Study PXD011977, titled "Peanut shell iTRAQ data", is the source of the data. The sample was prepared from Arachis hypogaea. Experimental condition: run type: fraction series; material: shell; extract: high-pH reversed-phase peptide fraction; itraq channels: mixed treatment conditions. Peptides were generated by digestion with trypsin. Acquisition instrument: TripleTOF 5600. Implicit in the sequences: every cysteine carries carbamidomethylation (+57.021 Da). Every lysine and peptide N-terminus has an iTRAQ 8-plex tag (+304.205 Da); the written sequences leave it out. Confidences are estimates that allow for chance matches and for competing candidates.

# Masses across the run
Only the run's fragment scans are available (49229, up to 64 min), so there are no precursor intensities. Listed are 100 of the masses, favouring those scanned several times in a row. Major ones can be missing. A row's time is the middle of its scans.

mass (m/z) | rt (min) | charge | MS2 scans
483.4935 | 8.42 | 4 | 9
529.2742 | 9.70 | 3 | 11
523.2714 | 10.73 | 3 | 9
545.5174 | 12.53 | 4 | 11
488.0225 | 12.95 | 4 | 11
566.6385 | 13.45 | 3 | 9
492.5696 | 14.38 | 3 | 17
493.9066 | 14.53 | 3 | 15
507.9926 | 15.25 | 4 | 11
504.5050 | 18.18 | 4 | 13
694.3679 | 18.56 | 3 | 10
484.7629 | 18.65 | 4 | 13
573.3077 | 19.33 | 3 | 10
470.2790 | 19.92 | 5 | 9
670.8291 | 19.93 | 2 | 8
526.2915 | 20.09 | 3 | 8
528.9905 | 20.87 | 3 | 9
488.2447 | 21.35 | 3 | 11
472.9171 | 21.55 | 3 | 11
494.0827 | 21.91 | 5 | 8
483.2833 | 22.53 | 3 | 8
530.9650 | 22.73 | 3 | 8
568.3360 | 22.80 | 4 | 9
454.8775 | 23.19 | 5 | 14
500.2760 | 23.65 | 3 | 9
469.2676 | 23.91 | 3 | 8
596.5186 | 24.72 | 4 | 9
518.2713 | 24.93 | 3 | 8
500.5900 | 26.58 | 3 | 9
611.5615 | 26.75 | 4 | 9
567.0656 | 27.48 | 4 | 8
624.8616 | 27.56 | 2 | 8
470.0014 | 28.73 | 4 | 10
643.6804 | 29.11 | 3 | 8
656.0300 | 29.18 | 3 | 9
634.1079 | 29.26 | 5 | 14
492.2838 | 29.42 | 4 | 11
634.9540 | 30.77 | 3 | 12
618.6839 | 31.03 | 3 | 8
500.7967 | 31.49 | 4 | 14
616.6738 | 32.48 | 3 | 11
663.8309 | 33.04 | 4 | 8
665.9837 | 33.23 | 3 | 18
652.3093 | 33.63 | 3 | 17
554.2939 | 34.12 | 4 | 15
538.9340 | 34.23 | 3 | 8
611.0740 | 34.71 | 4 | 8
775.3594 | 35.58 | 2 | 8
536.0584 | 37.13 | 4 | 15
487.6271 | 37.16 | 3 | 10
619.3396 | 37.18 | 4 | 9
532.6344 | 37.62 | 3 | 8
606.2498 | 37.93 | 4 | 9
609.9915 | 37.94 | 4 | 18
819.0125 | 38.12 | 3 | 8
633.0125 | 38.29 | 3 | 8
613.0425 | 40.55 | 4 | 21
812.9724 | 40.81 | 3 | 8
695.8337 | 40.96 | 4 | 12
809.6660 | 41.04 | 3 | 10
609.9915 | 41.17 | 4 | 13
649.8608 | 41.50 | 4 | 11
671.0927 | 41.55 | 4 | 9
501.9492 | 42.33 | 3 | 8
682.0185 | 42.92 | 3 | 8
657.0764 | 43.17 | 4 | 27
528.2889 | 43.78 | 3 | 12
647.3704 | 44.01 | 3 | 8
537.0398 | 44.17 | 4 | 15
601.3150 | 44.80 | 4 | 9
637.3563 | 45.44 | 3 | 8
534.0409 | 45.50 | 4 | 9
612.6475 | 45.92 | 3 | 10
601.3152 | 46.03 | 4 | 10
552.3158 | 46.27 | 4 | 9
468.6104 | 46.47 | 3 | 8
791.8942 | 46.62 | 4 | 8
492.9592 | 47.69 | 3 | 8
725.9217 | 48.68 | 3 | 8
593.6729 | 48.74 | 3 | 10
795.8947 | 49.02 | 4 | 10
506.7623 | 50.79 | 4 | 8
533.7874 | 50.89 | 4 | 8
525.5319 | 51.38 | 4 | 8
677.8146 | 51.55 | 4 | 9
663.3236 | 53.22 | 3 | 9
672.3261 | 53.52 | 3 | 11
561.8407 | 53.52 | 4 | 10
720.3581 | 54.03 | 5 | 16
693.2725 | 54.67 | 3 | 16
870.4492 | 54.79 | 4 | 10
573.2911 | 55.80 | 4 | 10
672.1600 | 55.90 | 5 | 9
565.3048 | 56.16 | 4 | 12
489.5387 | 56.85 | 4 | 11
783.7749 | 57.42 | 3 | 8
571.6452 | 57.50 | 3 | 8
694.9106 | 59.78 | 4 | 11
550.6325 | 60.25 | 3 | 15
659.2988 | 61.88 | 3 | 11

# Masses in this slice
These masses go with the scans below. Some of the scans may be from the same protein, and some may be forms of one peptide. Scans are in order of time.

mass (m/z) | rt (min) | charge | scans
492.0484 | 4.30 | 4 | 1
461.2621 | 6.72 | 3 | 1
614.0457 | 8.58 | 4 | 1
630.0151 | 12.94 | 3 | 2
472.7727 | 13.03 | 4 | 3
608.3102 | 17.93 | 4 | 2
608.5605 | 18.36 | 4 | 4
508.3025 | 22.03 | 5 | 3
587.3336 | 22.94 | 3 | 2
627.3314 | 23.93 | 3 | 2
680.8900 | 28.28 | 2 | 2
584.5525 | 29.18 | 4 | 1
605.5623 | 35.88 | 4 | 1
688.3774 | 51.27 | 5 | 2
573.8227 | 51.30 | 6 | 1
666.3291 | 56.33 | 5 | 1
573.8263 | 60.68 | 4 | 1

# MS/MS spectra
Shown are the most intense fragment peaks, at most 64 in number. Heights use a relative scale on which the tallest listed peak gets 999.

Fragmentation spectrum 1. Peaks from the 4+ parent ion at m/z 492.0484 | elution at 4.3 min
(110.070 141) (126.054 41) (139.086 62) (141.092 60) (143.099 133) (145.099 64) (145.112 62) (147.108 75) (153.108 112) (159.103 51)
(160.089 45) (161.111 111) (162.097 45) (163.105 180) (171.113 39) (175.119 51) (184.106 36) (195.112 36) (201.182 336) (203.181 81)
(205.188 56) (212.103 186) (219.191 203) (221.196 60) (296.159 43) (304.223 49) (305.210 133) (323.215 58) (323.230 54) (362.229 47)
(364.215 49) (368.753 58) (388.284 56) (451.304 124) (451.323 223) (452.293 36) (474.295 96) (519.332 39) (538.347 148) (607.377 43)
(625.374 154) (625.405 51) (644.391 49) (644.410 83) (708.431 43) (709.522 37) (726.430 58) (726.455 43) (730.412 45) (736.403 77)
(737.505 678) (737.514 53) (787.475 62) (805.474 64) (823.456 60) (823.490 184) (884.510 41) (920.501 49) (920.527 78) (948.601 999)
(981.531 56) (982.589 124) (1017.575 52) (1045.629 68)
Putative peptide: KPNPPPTSSK, high, 99%
Protein: RRM domain-containing protein (Ahy_B05g074493, A0A444YZC7)
What each peak is: 451.323 -> y1; 538.347 -> y2; 625.374 -> y3; 726.430 -> y4; 823.490 -> y5; 920.527 -> y6; 1017.575 -> y7; 737.514 -> b1; 948.601 -> b3; 1045.629 -> b4; 607.377 -> y3-18; 708.431 -> y4-18; 805.474 -> y5-18; 709.522 -> a1; 296.159 -> internal PPT; 305.210 -> whole tag

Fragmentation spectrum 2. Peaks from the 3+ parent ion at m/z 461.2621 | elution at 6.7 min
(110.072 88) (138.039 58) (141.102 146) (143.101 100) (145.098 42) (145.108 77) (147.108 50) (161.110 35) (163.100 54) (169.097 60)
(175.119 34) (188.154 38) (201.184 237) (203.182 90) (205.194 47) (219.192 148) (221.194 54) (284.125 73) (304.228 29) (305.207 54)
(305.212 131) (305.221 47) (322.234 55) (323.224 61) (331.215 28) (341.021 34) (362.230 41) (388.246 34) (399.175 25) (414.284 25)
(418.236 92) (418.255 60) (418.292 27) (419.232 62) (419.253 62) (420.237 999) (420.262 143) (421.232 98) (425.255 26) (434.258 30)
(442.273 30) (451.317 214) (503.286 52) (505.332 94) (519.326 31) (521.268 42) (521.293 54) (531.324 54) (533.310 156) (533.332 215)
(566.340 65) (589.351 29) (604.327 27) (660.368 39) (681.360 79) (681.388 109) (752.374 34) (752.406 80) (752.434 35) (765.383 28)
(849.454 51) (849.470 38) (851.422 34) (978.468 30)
Putative peptide: DIPADDK, high, 99%
Protein: Ankyrin repeat domain-containing protein 2B (Ahy_A05g021723, A0A445CY91)
What each peak is: 451.317 -> y1; 566.340 -> y2; 681.360 -> y3; 752.406 -> y4; 849.470 -> y5; 420.237 -> b1; 533.332 -> b2; 505.332 -> a2; 284.125 -> internal PAD; 305.212 -> whole tag

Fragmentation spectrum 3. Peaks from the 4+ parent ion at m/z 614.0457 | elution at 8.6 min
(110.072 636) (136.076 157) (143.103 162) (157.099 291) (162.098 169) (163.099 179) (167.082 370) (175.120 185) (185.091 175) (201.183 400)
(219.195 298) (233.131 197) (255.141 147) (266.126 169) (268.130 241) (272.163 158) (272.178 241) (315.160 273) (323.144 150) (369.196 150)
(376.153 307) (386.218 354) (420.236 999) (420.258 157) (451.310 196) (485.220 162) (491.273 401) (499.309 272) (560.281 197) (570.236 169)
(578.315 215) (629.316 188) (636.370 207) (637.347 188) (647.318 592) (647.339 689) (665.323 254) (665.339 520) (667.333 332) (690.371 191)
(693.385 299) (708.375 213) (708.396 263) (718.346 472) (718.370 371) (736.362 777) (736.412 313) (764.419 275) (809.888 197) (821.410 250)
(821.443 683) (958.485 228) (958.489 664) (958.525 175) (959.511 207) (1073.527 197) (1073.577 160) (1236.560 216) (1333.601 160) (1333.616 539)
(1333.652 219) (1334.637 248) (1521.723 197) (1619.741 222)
Putative peptide: DASSAVPSTPYDHGAGHINPR, high, 99%
Protein: Subtilisin-like protease SBT1.3 (Ahy_B09g100183, A0A444XX17)
What each peak is: 175.120 -> y1; 272.178 -> y2; 386.218 -> y3; 499.309 -> y4; 636.370 -> y5; 693.385 -> y6; 764.419 -> y7; 821.443 -> y8; 958.489 -> y9; 1073.527 -> y10; 1236.560 -> y11; 1333.652 -> y12; 667.333 -> y12^2; 1521.723 -> y14; 809.888 -> y15^2; 420.236 -> b1; 491.273 -> b2; 578.315 -> b3; 665.339 -> b4; 736.362 -> b5; 255.141 -> y2-17; 369.196 -> y3-17; 185.091 -> y3-17^2; 560.281 -> b3-18; 647.339 -> b4-18; 718.370 -> b5-18; 637.347 -> a4; 708.375 -> a5; 266.126 -> internal HGA; 323.144 -> internal HGAG; 376.153 -> internal PYD; 570.236 -> internal PYDHG; 110.072 -> imm(H); 136.076 -> imm(Y); 1334.637 -> y12 iso1

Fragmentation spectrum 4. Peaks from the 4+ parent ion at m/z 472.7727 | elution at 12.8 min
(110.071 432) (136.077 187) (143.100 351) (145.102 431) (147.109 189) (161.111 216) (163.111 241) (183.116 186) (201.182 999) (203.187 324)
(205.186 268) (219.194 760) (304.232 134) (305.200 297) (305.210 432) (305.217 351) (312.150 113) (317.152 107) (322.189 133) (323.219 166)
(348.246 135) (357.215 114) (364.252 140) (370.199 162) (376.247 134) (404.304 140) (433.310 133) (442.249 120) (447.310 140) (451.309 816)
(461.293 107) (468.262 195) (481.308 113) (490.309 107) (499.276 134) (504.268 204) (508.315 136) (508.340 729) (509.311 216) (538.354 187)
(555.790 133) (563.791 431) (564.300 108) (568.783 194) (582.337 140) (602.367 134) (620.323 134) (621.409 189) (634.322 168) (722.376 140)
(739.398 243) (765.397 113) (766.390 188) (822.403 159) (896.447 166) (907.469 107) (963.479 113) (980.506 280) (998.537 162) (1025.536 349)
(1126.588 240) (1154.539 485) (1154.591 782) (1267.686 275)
Putative peptide: YRDQGTELLGK, high, 99%
Protein: glutathione transferase (Ahy_B10g101457, A0A444WZJ4)
What each peak is: 451.309 -> y1; 508.340 -> y2; 621.409 -> y3; 468.262 -> b1; 739.398 -> b3; 370.199 -> b3^2; 1025.536 -> b6; 1154.591 -> b7; 1267.686 -> b8; 634.322 -> b8^2; 722.376 -> b3-17; 907.469 -> b5-17; 504.268 -> b6-18^2; 568.783 -> b7-18^2; 136.077 -> imm(Y); 305.210 -> whole tag

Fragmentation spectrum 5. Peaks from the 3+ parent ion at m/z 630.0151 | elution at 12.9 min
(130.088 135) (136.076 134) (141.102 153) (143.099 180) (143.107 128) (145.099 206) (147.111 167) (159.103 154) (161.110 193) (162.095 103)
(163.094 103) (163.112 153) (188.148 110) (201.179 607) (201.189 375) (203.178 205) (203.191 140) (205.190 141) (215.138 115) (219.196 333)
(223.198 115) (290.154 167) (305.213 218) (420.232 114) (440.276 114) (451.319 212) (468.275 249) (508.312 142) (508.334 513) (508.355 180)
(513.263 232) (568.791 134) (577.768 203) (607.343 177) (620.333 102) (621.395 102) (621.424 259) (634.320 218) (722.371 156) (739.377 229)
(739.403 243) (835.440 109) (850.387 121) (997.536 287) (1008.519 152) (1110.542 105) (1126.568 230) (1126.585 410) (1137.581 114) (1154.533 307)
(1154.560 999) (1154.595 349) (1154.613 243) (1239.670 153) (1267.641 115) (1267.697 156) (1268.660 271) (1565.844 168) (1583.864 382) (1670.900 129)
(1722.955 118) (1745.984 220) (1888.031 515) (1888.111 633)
The same neutral mass as scan 4, at another charge and at about the same time. Shared peaks include that scan's b3, b8^2, y1 and y2.
Putative peptide: YRDQGTELLGK, high, 99%
Protein: glutathione transferase (Ahy_B10g101457, A0A444WZJ4)
What each peak is: 451.319 -> y1; 508.334 -> y2; 621.424 -> y3; 468.275 -> b1; 739.403 -> b3; 513.263 -> b6^2; 1154.560 -> b7; 577.768 -> b7^2; 1267.641 -> b8; 634.320 -> b8^2; 607.343 -> b2-17; 722.371 -> b3-17; 1008.519 -> b6-17; 1137.581 -> b7-17; 568.791 -> b7-18^2; 440.276 -> a1; 1126.568 -> a7; 1888.031 -> parent; 136.076 -> imm(Y); 305.213 -> whole tag

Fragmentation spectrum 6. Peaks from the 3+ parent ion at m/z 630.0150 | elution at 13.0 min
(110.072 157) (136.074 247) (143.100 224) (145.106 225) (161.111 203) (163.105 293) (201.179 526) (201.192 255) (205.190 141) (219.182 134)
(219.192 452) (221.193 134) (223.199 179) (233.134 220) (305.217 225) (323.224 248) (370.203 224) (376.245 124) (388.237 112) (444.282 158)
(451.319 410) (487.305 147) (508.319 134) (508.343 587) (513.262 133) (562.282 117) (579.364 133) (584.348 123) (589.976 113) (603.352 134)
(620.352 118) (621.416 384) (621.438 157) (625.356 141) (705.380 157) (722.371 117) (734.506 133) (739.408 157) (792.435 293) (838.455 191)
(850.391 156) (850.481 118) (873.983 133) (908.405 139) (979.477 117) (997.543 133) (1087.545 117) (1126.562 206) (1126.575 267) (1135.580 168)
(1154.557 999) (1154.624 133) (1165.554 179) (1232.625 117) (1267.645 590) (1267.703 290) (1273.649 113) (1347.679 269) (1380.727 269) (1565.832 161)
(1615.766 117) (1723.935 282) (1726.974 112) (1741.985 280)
Same precursor as scan 5 and at about the same time. Shared peaks include scan 5's b3, b6^2, b7, b8, y1, y2 and y3.
Putative peptide: YRDQGTELLGK, high, 98%
Protein: glutathione transferase (Ahy_B10g101457, A0A444WZJ4)
What each peak is: 451.319 -> y1; 508.343 -> y2; 621.416 -> y3; 734.506 -> y4; 739.408 -> b3; 370.203 -> b3^2; 513.262 -> b6^2; 1154.557 -> b7; 1267.645 -> b8; 1380.727 -> b9; 722.371 -> b3-17; 1126.575 -> a7; 136.074 -> imm(Y)

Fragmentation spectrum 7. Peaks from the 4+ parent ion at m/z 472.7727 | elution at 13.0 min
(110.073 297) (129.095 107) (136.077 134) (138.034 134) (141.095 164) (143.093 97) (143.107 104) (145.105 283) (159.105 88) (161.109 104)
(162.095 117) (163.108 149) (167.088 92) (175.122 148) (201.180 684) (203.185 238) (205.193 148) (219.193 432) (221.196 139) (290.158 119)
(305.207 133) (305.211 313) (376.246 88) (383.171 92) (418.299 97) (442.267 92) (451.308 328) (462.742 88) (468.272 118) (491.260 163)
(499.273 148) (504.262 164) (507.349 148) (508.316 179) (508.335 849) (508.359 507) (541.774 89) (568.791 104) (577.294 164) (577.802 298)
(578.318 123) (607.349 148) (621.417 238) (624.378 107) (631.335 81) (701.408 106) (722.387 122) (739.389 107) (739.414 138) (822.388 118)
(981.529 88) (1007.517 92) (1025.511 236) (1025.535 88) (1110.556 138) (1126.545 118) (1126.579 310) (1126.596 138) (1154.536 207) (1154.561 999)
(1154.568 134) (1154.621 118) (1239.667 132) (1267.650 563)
Same precursor as scan 4 and at about the same time. The peaks in common include scan 4's b1, b3, b6, b7, y1, y2 and y3.
Putative peptide: YRDQGTELLGK, high, 99%
Protein: glutathione transferase (Ahy_B10g101457, A0A444WZJ4)
What each peak is: 451.308 -> y1; 508.335 -> y2; 621.417 -> y3; 468.272 -> b1; 624.378 -> b2; 739.414 -> b3; 462.742 -> b5^2; 1025.535 -> b6; 1154.568 -> b7; 577.802 -> b7^2; 1267.650 -> b8; 607.349 -> b2-17; 722.387 -> b3-17; 1007.517 -> b6-18; 504.262 -> b6-18^2; 568.791 -> b7-18^2; 1126.579 -> a7; 1239.667 -> a8; 136.077 -> imm(Y); 305.211 -> whole tag

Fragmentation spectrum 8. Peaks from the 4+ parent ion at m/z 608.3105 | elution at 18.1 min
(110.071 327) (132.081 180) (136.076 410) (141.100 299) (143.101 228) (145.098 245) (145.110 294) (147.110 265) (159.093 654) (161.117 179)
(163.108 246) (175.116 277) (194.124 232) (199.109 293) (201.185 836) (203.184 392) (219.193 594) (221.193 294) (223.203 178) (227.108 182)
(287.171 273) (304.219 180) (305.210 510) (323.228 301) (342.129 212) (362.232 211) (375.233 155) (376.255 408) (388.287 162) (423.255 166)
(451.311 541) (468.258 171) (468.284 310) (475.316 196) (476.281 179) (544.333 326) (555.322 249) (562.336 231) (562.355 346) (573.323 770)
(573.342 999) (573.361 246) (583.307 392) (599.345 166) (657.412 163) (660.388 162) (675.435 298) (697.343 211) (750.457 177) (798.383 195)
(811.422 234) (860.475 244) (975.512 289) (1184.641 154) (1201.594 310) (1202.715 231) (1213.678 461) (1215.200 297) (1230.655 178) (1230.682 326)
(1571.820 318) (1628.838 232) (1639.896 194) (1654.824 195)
Putative peptide: YNNTKPEDTWPTISR, high, 99%
Protein: Uncharacterized protein (Ahy_A05g021779, A0A445CYG4)
What each peak is: 175.116 -> y1; 375.233 -> y3; 476.281 -> y4; 573.342 -> y5; 287.171 -> y5^2; 860.475 -> y7; 975.512 -> y8; 1201.594 -> y10; 468.284 -> b1; 555.322 -> y5-18; 1654.824 -> b9-17; 342.129 -> internal PED; 136.076 -> imm(Y); 159.093 -> imm(W); 305.210 -> whole tag

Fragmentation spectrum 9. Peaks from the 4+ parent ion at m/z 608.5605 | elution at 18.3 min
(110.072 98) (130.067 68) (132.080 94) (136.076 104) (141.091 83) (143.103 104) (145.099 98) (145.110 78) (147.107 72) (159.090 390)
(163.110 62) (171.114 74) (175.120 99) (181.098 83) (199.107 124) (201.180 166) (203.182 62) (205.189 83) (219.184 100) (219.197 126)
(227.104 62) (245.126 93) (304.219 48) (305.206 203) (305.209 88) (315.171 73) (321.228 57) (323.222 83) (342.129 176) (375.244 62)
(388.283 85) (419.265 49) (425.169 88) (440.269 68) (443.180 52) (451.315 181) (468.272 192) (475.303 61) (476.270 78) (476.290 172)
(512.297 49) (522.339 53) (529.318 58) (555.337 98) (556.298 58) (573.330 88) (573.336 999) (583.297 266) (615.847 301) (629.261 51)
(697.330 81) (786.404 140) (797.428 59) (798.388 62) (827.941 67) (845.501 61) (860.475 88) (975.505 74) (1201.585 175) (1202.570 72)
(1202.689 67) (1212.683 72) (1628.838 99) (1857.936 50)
Relative to scan 8, the neutral mass is about 1.00 Da heavier. Recurring here: that scan's b1, y1, y4, y5, y7, y8 and y10.
Putative peptide: YN[Deamidated]NTKPEDTWPTISR, fairly high, 95% or YNN[Deamidated]TKPEDTWPTISR, very low, 5%
The fragments leave the site open.
Protein: Uncharacterized protein (Ahy_A05g021779, A0A445CYG4)
What each peak is (first sequence): 175.120 -> y1; 375.244 -> y3; 476.290 -> y4; 573.336 -> y5; 860.475 -> y7; 975.505 -> y8; 1201.585 -> y10; 468.272 -> b1; 583.297 -> b2; 697.330 -> b3; 798.388 -> b4; 615.847 -> b5^2; 786.404 -> b8^2; 245.126 -> y2-17; 555.337 -> y5-18; 556.298 -> y5-17; 1212.683 -> b5-18; 827.941 -> b9-18^2; 440.269 -> a1; 171.114 -> internal PT-28; 181.098 -> internal PT-18; 199.107 -> internal PT; 227.104 -> internal PE; 342.129 -> internal PED; 443.180 -> internal PEDT; 629.261 -> internal PEDTW; 136.076 -> imm(Y); 159.090 -> imm(W); 305.209 -> whole tag; 1202.570 -> y10 iso1

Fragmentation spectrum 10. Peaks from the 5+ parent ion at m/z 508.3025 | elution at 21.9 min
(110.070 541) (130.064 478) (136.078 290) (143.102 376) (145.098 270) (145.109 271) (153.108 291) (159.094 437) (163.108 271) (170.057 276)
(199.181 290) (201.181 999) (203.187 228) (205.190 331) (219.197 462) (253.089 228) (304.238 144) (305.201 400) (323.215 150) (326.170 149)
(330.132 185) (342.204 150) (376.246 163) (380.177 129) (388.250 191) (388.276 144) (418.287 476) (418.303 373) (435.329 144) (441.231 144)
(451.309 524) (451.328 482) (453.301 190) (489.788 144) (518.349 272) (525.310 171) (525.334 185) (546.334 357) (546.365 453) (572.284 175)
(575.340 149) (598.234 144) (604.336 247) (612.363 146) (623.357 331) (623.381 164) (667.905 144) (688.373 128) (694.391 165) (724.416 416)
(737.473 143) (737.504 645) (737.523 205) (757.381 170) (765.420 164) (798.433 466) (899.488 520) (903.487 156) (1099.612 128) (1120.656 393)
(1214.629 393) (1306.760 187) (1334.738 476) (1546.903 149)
Putative peptide: KPAEDGQLVILAAGDK, high, 99%
Protein: Glyoxylate/succinic semialdehyde reductase (Ahy_A02g009788, A0A445EID0)
What each peak is: 451.309 -> y1; 623.357 -> y3; 694.391 -> y4; 765.420 -> y5; 737.504 -> b1; 453.301 -> b3^2; 575.340 -> b5^2; 1334.738 -> b7; 724.416 -> b8^2; 1546.903 -> b9; 1306.760 -> a7

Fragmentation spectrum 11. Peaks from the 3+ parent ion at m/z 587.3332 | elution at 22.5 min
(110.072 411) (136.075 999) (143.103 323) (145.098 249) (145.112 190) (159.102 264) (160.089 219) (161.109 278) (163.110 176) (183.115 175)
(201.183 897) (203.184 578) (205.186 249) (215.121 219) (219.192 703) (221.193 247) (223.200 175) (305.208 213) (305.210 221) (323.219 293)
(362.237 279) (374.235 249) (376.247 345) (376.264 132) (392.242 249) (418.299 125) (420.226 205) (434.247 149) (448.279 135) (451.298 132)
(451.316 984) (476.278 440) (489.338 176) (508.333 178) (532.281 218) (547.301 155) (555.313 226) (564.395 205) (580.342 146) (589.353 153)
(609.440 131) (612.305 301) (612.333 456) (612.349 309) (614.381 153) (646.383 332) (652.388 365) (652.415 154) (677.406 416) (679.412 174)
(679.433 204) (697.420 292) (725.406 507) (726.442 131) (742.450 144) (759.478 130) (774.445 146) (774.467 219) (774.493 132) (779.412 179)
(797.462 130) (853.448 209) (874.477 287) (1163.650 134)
Putative peptide: SYGLQVEDLK, high, 99%
Protein: WEB family protein (Ahy_A05g024893, A0A445D6Z3)
What each peak is: 451.316 -> y1; 564.395 -> y2; 679.433 -> y3; 392.242 -> b1; 555.313 -> b2; 612.333 -> b3; 725.406 -> b4; 853.448 -> b5; 697.420 -> a4; 136.075 -> imm(Y); 305.210 -> whole tag

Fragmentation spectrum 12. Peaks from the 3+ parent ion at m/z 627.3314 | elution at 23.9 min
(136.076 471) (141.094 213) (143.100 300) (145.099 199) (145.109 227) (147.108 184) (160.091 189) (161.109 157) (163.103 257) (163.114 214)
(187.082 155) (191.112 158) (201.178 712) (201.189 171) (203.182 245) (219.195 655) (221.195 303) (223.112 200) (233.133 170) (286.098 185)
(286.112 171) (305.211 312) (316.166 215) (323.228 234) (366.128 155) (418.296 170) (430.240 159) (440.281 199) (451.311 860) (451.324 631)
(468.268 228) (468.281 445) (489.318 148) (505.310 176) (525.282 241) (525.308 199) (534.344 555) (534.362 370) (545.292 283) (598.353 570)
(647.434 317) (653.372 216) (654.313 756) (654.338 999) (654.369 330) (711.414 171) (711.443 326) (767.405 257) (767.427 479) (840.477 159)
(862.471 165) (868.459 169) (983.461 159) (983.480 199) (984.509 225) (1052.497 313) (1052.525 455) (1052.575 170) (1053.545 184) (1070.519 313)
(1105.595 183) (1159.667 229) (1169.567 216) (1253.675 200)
Putative peptide: YGEITDSVIM[Oxidation]K, high, 99%
Protein: RRM domain-containing protein (Ahy_B05g074493, A0A444YZC7)
What each peak is: 451.324 -> y1; 598.353 -> y2; 711.443 -> y3; 468.281 -> b1; 525.308 -> b2; 654.338 -> b3; 767.427 -> b4; 868.459 -> b5; 983.480 -> b6; 1070.519 -> b7; 1169.567 -> b8; 534.362 -> y2-64; 647.434 -> y3-64; 1052.525 -> b7-18; 440.281 -> a1; 840.477 -> a5; 136.076 -> imm(Y); 305.211 -> whole tag; 1053.545 -> b7-18 iso1

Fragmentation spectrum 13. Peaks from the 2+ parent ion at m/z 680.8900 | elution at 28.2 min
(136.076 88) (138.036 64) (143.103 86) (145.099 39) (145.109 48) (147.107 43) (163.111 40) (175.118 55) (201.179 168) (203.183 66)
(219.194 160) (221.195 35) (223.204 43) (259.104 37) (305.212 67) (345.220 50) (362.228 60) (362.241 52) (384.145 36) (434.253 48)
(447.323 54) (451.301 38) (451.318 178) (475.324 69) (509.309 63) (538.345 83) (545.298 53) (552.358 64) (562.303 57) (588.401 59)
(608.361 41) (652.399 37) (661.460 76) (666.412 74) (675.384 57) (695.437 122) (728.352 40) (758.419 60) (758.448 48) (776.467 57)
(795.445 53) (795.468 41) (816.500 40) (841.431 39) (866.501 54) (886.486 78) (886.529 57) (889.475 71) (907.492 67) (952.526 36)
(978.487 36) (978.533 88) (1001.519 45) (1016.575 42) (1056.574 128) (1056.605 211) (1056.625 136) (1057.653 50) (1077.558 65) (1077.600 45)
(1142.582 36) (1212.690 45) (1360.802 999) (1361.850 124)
Putative peptide: GILVEAELGR, fairly high, 90%
Protein: Ketose-bisphosphate aldolase class-II family protein (DS421_19g645800, A0A6B9V6H0)
What each peak is: 175.118 -> y1; 345.220 -> y3; 545.298 -> y5; 886.486 -> y8; 362.228 -> b1; 588.401 -> b3; 816.500 -> b5; 1016.575 -> b7; 447.323 -> a2; 1360.802 -> parent; 305.212 -> whole tag

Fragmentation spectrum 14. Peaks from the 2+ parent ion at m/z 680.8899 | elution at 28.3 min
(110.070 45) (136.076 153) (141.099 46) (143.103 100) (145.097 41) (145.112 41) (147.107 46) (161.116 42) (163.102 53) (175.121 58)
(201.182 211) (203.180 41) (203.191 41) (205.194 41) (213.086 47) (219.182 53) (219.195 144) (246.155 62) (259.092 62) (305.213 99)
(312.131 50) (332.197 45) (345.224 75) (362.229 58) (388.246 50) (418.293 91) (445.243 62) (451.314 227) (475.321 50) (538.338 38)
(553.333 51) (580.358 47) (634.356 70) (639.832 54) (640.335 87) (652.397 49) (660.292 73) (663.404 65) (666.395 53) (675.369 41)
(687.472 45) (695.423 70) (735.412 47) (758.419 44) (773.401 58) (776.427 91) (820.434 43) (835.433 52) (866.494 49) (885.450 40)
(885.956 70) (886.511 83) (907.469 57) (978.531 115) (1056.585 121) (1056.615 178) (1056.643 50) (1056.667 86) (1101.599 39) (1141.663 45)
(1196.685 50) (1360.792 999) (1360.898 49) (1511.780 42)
The same precursor as scan 13 and at about the same time. Recurring here: that scan's b1, y1 and y3.
Putative peptide: GILVEAELGR, fairly high, 90%
Protein: Ketose-bisphosphate aldolase class-II family protein (DS421_19g645800, A0A6B9V6H0)
What each peak is: 175.121 -> y1; 345.224 -> y3; 773.401 -> y7; 886.511 -> y8; 362.229 -> b1; 475.321 -> b2; 687.472 -> b4; 305.213 -> whole tag

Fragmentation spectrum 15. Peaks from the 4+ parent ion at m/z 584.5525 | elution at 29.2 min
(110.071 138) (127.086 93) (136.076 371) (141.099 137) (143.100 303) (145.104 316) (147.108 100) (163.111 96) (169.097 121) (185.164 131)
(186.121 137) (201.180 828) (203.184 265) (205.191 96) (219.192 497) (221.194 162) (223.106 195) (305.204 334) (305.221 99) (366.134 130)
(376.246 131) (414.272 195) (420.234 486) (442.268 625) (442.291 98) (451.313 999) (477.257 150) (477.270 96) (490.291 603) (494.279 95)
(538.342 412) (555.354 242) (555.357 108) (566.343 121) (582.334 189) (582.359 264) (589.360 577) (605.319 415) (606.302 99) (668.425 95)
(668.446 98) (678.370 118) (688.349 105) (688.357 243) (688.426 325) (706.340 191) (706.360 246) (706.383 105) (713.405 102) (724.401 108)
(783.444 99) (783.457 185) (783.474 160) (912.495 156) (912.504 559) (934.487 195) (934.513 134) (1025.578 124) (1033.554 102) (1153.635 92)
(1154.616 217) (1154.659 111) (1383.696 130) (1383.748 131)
Putative peptide: HILDEIEN[Deamidated]GGPAAMMK, medium, 75% or HILDEIENGGPAAMMK as its M+1 isotope, very low, 15%
A deamidated peptide is hard to tell from a heavier isotope of the unmodified one.
Protein: Ankyrin repeat domain-containing protein 2B (Ahy_A05g021723, A0A445CY91)
What each peak is (first sequence): 451.313 -> y1; 582.359 -> y2; 713.405 -> y3; 442.268 -> b1; 555.357 -> b2; 668.446 -> b3; 783.474 -> b4; 912.504 -> b5; 1025.578 -> b6; 1154.616 -> b7; 1383.696 -> b10; 414.272 -> a1; 110.071 -> imm(H)

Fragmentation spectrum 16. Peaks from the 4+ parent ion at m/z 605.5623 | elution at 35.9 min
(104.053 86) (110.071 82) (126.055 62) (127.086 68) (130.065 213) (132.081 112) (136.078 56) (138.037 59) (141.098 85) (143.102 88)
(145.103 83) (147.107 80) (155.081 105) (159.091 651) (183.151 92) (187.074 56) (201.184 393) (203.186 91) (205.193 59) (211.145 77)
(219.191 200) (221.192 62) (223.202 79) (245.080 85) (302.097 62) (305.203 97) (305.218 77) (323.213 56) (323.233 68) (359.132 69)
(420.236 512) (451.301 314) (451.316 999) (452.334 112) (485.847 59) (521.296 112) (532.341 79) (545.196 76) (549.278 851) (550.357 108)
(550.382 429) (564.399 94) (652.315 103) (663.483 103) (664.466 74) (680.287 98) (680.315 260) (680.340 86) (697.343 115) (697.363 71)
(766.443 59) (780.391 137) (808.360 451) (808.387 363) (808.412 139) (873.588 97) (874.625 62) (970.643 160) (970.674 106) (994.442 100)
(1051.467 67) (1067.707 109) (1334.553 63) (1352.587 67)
Putative peptide: DEMQWGDEGPPPLLVK, high, 99%
Protein: Dihydroorotate dehydrogenase (quinone), mitochondrial (Ahy_B09g099659, A0A444XUE9)
What each peak is: 451.316 -> y1; 550.382 -> y2; 663.483 -> y3; 873.588 -> y5; 970.674 -> y6; 485.847 -> y6^2; 1067.707 -> y7; 420.236 -> b1; 549.278 -> b2; 680.315 -> b3; 808.387 -> b4; 994.442 -> b5; 1051.467 -> b6; 1352.587 -> b9; 1334.553 -> b9-18; 521.296 -> a2; 652.315 -> a3; 780.391 -> a4; 127.086 -> internal GP-28; 155.081 -> internal GP; 183.151 -> internal PL-28; 187.074 -> internal EG; 211.145 -> internal PL; 245.080 -> internal DE; 302.097 -> internal GDE; 359.132 -> internal WGD; 104.053 -> imm(M); 159.091 -> imm(W)

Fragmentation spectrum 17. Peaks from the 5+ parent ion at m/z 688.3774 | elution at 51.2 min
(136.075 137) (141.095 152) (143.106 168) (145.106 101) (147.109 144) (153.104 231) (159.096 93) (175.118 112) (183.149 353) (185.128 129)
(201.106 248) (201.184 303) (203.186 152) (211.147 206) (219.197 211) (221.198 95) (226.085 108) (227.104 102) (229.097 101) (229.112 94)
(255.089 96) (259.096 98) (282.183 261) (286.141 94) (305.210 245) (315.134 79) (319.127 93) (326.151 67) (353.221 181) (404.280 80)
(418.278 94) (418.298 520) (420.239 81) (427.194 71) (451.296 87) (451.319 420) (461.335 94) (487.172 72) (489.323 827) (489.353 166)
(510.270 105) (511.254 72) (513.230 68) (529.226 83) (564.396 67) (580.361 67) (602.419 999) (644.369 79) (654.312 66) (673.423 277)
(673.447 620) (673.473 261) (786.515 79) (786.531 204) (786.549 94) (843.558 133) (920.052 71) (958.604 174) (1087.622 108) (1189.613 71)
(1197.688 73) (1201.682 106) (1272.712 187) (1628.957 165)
Putative peptide: LALALGDENAVPMPIAAAANEAFKK, high, 99%
Protein: Glyoxylate/succinic semialdehyde reductase (Ahy_A02g009788, A0A445EID0)
What each peak is: 451.319 -> y1; 1628.957 -> y10; 920.052 -> y12^2; 418.298 -> b1; 489.323 -> b2; 602.419 -> b3; 673.447 -> b4; 786.531 -> b5; 843.558 -> b6; 958.604 -> b7; 1087.622 -> b8; 1201.682 -> b9; 1272.712 -> b10; 461.335 -> a2; 183.149 -> internal PI-28; 185.128 -> internal AL; 201.106 -> internal PM-28; 211.147 -> internal PI; 229.097 -> internal PM; 282.183 -> internal PIA; 286.141 -> internal LGD; 315.134 -> internal ENA; 326.151 -> internal PMP; 353.221 -> internal PIAA; 510.270 -> internal PMPIA; 305.210 -> whole tag

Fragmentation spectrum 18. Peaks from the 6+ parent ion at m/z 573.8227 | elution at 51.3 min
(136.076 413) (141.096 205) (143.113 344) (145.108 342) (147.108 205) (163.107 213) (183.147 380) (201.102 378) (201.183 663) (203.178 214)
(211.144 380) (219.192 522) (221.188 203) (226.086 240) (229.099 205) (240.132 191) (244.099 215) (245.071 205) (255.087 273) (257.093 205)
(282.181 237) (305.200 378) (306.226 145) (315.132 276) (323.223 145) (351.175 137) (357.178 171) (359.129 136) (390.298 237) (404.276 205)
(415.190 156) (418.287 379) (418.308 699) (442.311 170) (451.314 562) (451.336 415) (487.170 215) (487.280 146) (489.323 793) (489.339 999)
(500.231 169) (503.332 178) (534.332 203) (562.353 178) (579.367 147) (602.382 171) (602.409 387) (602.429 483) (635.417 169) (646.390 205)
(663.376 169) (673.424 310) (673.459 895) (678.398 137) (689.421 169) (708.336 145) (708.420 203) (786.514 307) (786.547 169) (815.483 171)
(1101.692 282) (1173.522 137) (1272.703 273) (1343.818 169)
The same neutral mass as scan 17, at another charge and at about the same time. Recurring here: scan 17's b1, b3, b4, b5, b10 and y1.
Putative peptide: LALALGDENAVPMPIAAAANEAFKK, fairly high, 90%
Protein: Glyoxylate/succinic semialdehyde reductase (Ahy_A02g009788, A0A445EID0)
What each peak is: 451.314 -> y1; 442.311 -> y2^2; 1101.692 -> y4; 708.420 -> y7^2; 418.287 -> b1; 489.339 -> b2; 602.409 -> b3; 673.459 -> b4; 786.547 -> b5; 1272.703 -> b10; 390.298 -> a1; 282.181 -> internal PIA; 315.132 -> internal ENA; 357.178 -> internal ALGD

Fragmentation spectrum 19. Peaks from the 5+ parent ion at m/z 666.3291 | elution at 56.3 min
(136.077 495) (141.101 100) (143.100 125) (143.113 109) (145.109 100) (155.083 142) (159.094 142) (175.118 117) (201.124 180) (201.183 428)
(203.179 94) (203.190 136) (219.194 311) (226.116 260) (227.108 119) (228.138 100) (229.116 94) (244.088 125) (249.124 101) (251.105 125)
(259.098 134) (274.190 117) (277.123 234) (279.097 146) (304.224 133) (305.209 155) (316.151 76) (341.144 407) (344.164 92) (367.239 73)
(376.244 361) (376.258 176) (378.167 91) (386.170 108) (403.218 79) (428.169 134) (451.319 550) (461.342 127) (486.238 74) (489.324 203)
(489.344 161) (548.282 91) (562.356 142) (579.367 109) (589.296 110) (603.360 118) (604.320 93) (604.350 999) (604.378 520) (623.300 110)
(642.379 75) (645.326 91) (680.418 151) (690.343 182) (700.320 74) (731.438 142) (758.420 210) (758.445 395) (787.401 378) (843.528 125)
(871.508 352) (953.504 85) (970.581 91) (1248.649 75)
Putative peptide: ALDPGLVYDISPQDYFEFLCTQK, high, 99%
Protein: Subtilisin-like protease SBT1.3 (Ahy_B09g100183, A0A444XX17)
What each peak is: 451.319 -> y1; 579.367 -> y2; 680.418 -> y3; 953.504 -> y5; 376.244 -> b1; 489.324 -> b2; 604.350 -> b3; 758.445 -> b5; 871.508 -> b6; 970.581 -> b7; 1248.649 -> b9; 562.356 -> y2-17; 461.342 -> a2; 341.144 -> internal PQD; 428.169 -> internal SPQD; 136.077 -> imm(Y); 305.209 -> whole tag

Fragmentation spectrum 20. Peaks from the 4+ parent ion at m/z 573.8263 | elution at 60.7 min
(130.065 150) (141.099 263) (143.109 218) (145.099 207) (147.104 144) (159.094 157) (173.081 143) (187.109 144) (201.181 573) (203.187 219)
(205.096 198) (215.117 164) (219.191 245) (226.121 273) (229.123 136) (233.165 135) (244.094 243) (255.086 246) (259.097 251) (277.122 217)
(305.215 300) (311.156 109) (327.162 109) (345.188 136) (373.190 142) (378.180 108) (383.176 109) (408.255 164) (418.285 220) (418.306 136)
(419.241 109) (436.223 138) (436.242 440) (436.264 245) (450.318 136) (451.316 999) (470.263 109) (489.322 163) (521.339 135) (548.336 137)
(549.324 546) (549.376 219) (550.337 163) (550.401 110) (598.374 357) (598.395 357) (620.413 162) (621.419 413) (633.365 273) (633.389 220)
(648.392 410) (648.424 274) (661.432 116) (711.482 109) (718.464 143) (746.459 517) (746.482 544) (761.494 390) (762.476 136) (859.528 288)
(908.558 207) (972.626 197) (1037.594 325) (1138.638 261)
Putative peptide: MLVLFETPAGFALFK, high, 99%
Protein: Nop domain-containing protein (Ahy_A03g016320, A0A445E2V1)
What each peak is: 451.316 -> y1; 598.395 -> y2; 711.482 -> y3; 436.242 -> b1; 549.324 -> b2; 648.392 -> b3; 761.494 -> b4; 908.558 -> b5; 1037.594 -> b6; 1138.638 -> b7; 408.255 -> a1; 521.339 -> a2; 620.413 -> a3; 226.121 -> internal PAG; 327.162 -> internal TPAG; 373.190 -> internal PAGF; 305.215 -> whole tag

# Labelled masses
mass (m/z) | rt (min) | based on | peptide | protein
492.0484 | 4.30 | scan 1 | KPNPPPTSSK | RRM domain-containing protein (A0A444YZC7)
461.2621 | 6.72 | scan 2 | DIPADDK | Ankyrin repeat domain-containing protein 2B (A0A445CY91)
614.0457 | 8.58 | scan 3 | DASSAVPSTPYDHGAGHINPR | Subtilisin-like protease SBT1.3 (A0A444XX17)
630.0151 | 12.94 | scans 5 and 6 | YRDQGTELLGK | glutathione transferase (A0A444WZJ4)
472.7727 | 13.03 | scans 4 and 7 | YRDQGTELLGK | glutathione transferase (A0A444WZJ4)
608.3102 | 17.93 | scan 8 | YNNTKPEDTWPTISR | Uncharacterized protein (A0A445CYG4)
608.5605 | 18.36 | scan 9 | YN[Deamidated]NTKPEDTWPTISR (site uncertain) | Uncharacterized protein (A0A445CYG4)
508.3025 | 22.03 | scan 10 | KPAEDGQLVILAAGDK | Glyoxylate/succinic semialdehyde reductase (A0A445EID0)
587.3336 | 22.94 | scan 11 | SYGLQVEDLK | WEB family protein (A0A445D6Z3)
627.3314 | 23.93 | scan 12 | YGEITDSVIM[Oxidation]K | RRM domain-containing protein (A0A444YZC7)
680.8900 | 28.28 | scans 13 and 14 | GILVEAELGR | Ketose-bisphosphate aldolase class-II family protein (A0A6B9V6H0)
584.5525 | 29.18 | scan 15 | HILDEIEN[Deamidated]GGPAAMMK (uncertain) | Ankyrin repeat domain-containing protein 2B (A0A445CY91)
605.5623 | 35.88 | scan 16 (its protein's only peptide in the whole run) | DEMQWGDEGPPPLLVK | Dihydroorotate dehydrogenase (quinone), mitochondrial (A0A444XUE9) (rests on one peptide)
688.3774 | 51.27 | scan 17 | LALALGDENAVPMPIAAAANEAFKK | Glyoxylate/succinic semialdehyde reductase (A0A445EID0)
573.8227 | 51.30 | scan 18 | LALALGDENAVPMPIAAAANEAFKK | Glyoxylate/succinic semialdehyde reductase (A0A445EID0)
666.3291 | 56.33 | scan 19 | ALDPGLVYDISPQDYFEFLCTQK | Subtilisin-like protease SBT1.3 (A0A444XX17)
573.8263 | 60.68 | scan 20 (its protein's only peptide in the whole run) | MLVLFETPAGFALFK | Nop domain-containing protein (A0A445E2V1) (rests on one peptide)

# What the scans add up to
- Scans 1 and 12: 2 peptides of RRM domain-containing protein (Ahy_B05g074493, A0A444YZC7). These scans cover residues 2297-2307 and 2442-2451 of its 2781 residues.
- Scans 2 and 15: 2 peptides of Ankyrin repeat domain-containing protein 2B (Ahy_A05g021723, A0A445CY91). These scans cover residues 8-14 and 164-179 of its 345 residues.
- Scans 3 and 19: 2 peptides of Subtilisin-like protease SBT1.3 (Ahy_B09g100183, A0A444XX17). These scans cover residues 611-631 and 633-655 of its 785 residues.
- Scans 10, 17 and 18: 2 peptides of Glyoxylate/succinic semialdehyde reductase (Ahy_A02g009788, A0A445EID0). These scans cover residues 125-140 and 242-266 of its 291 residues.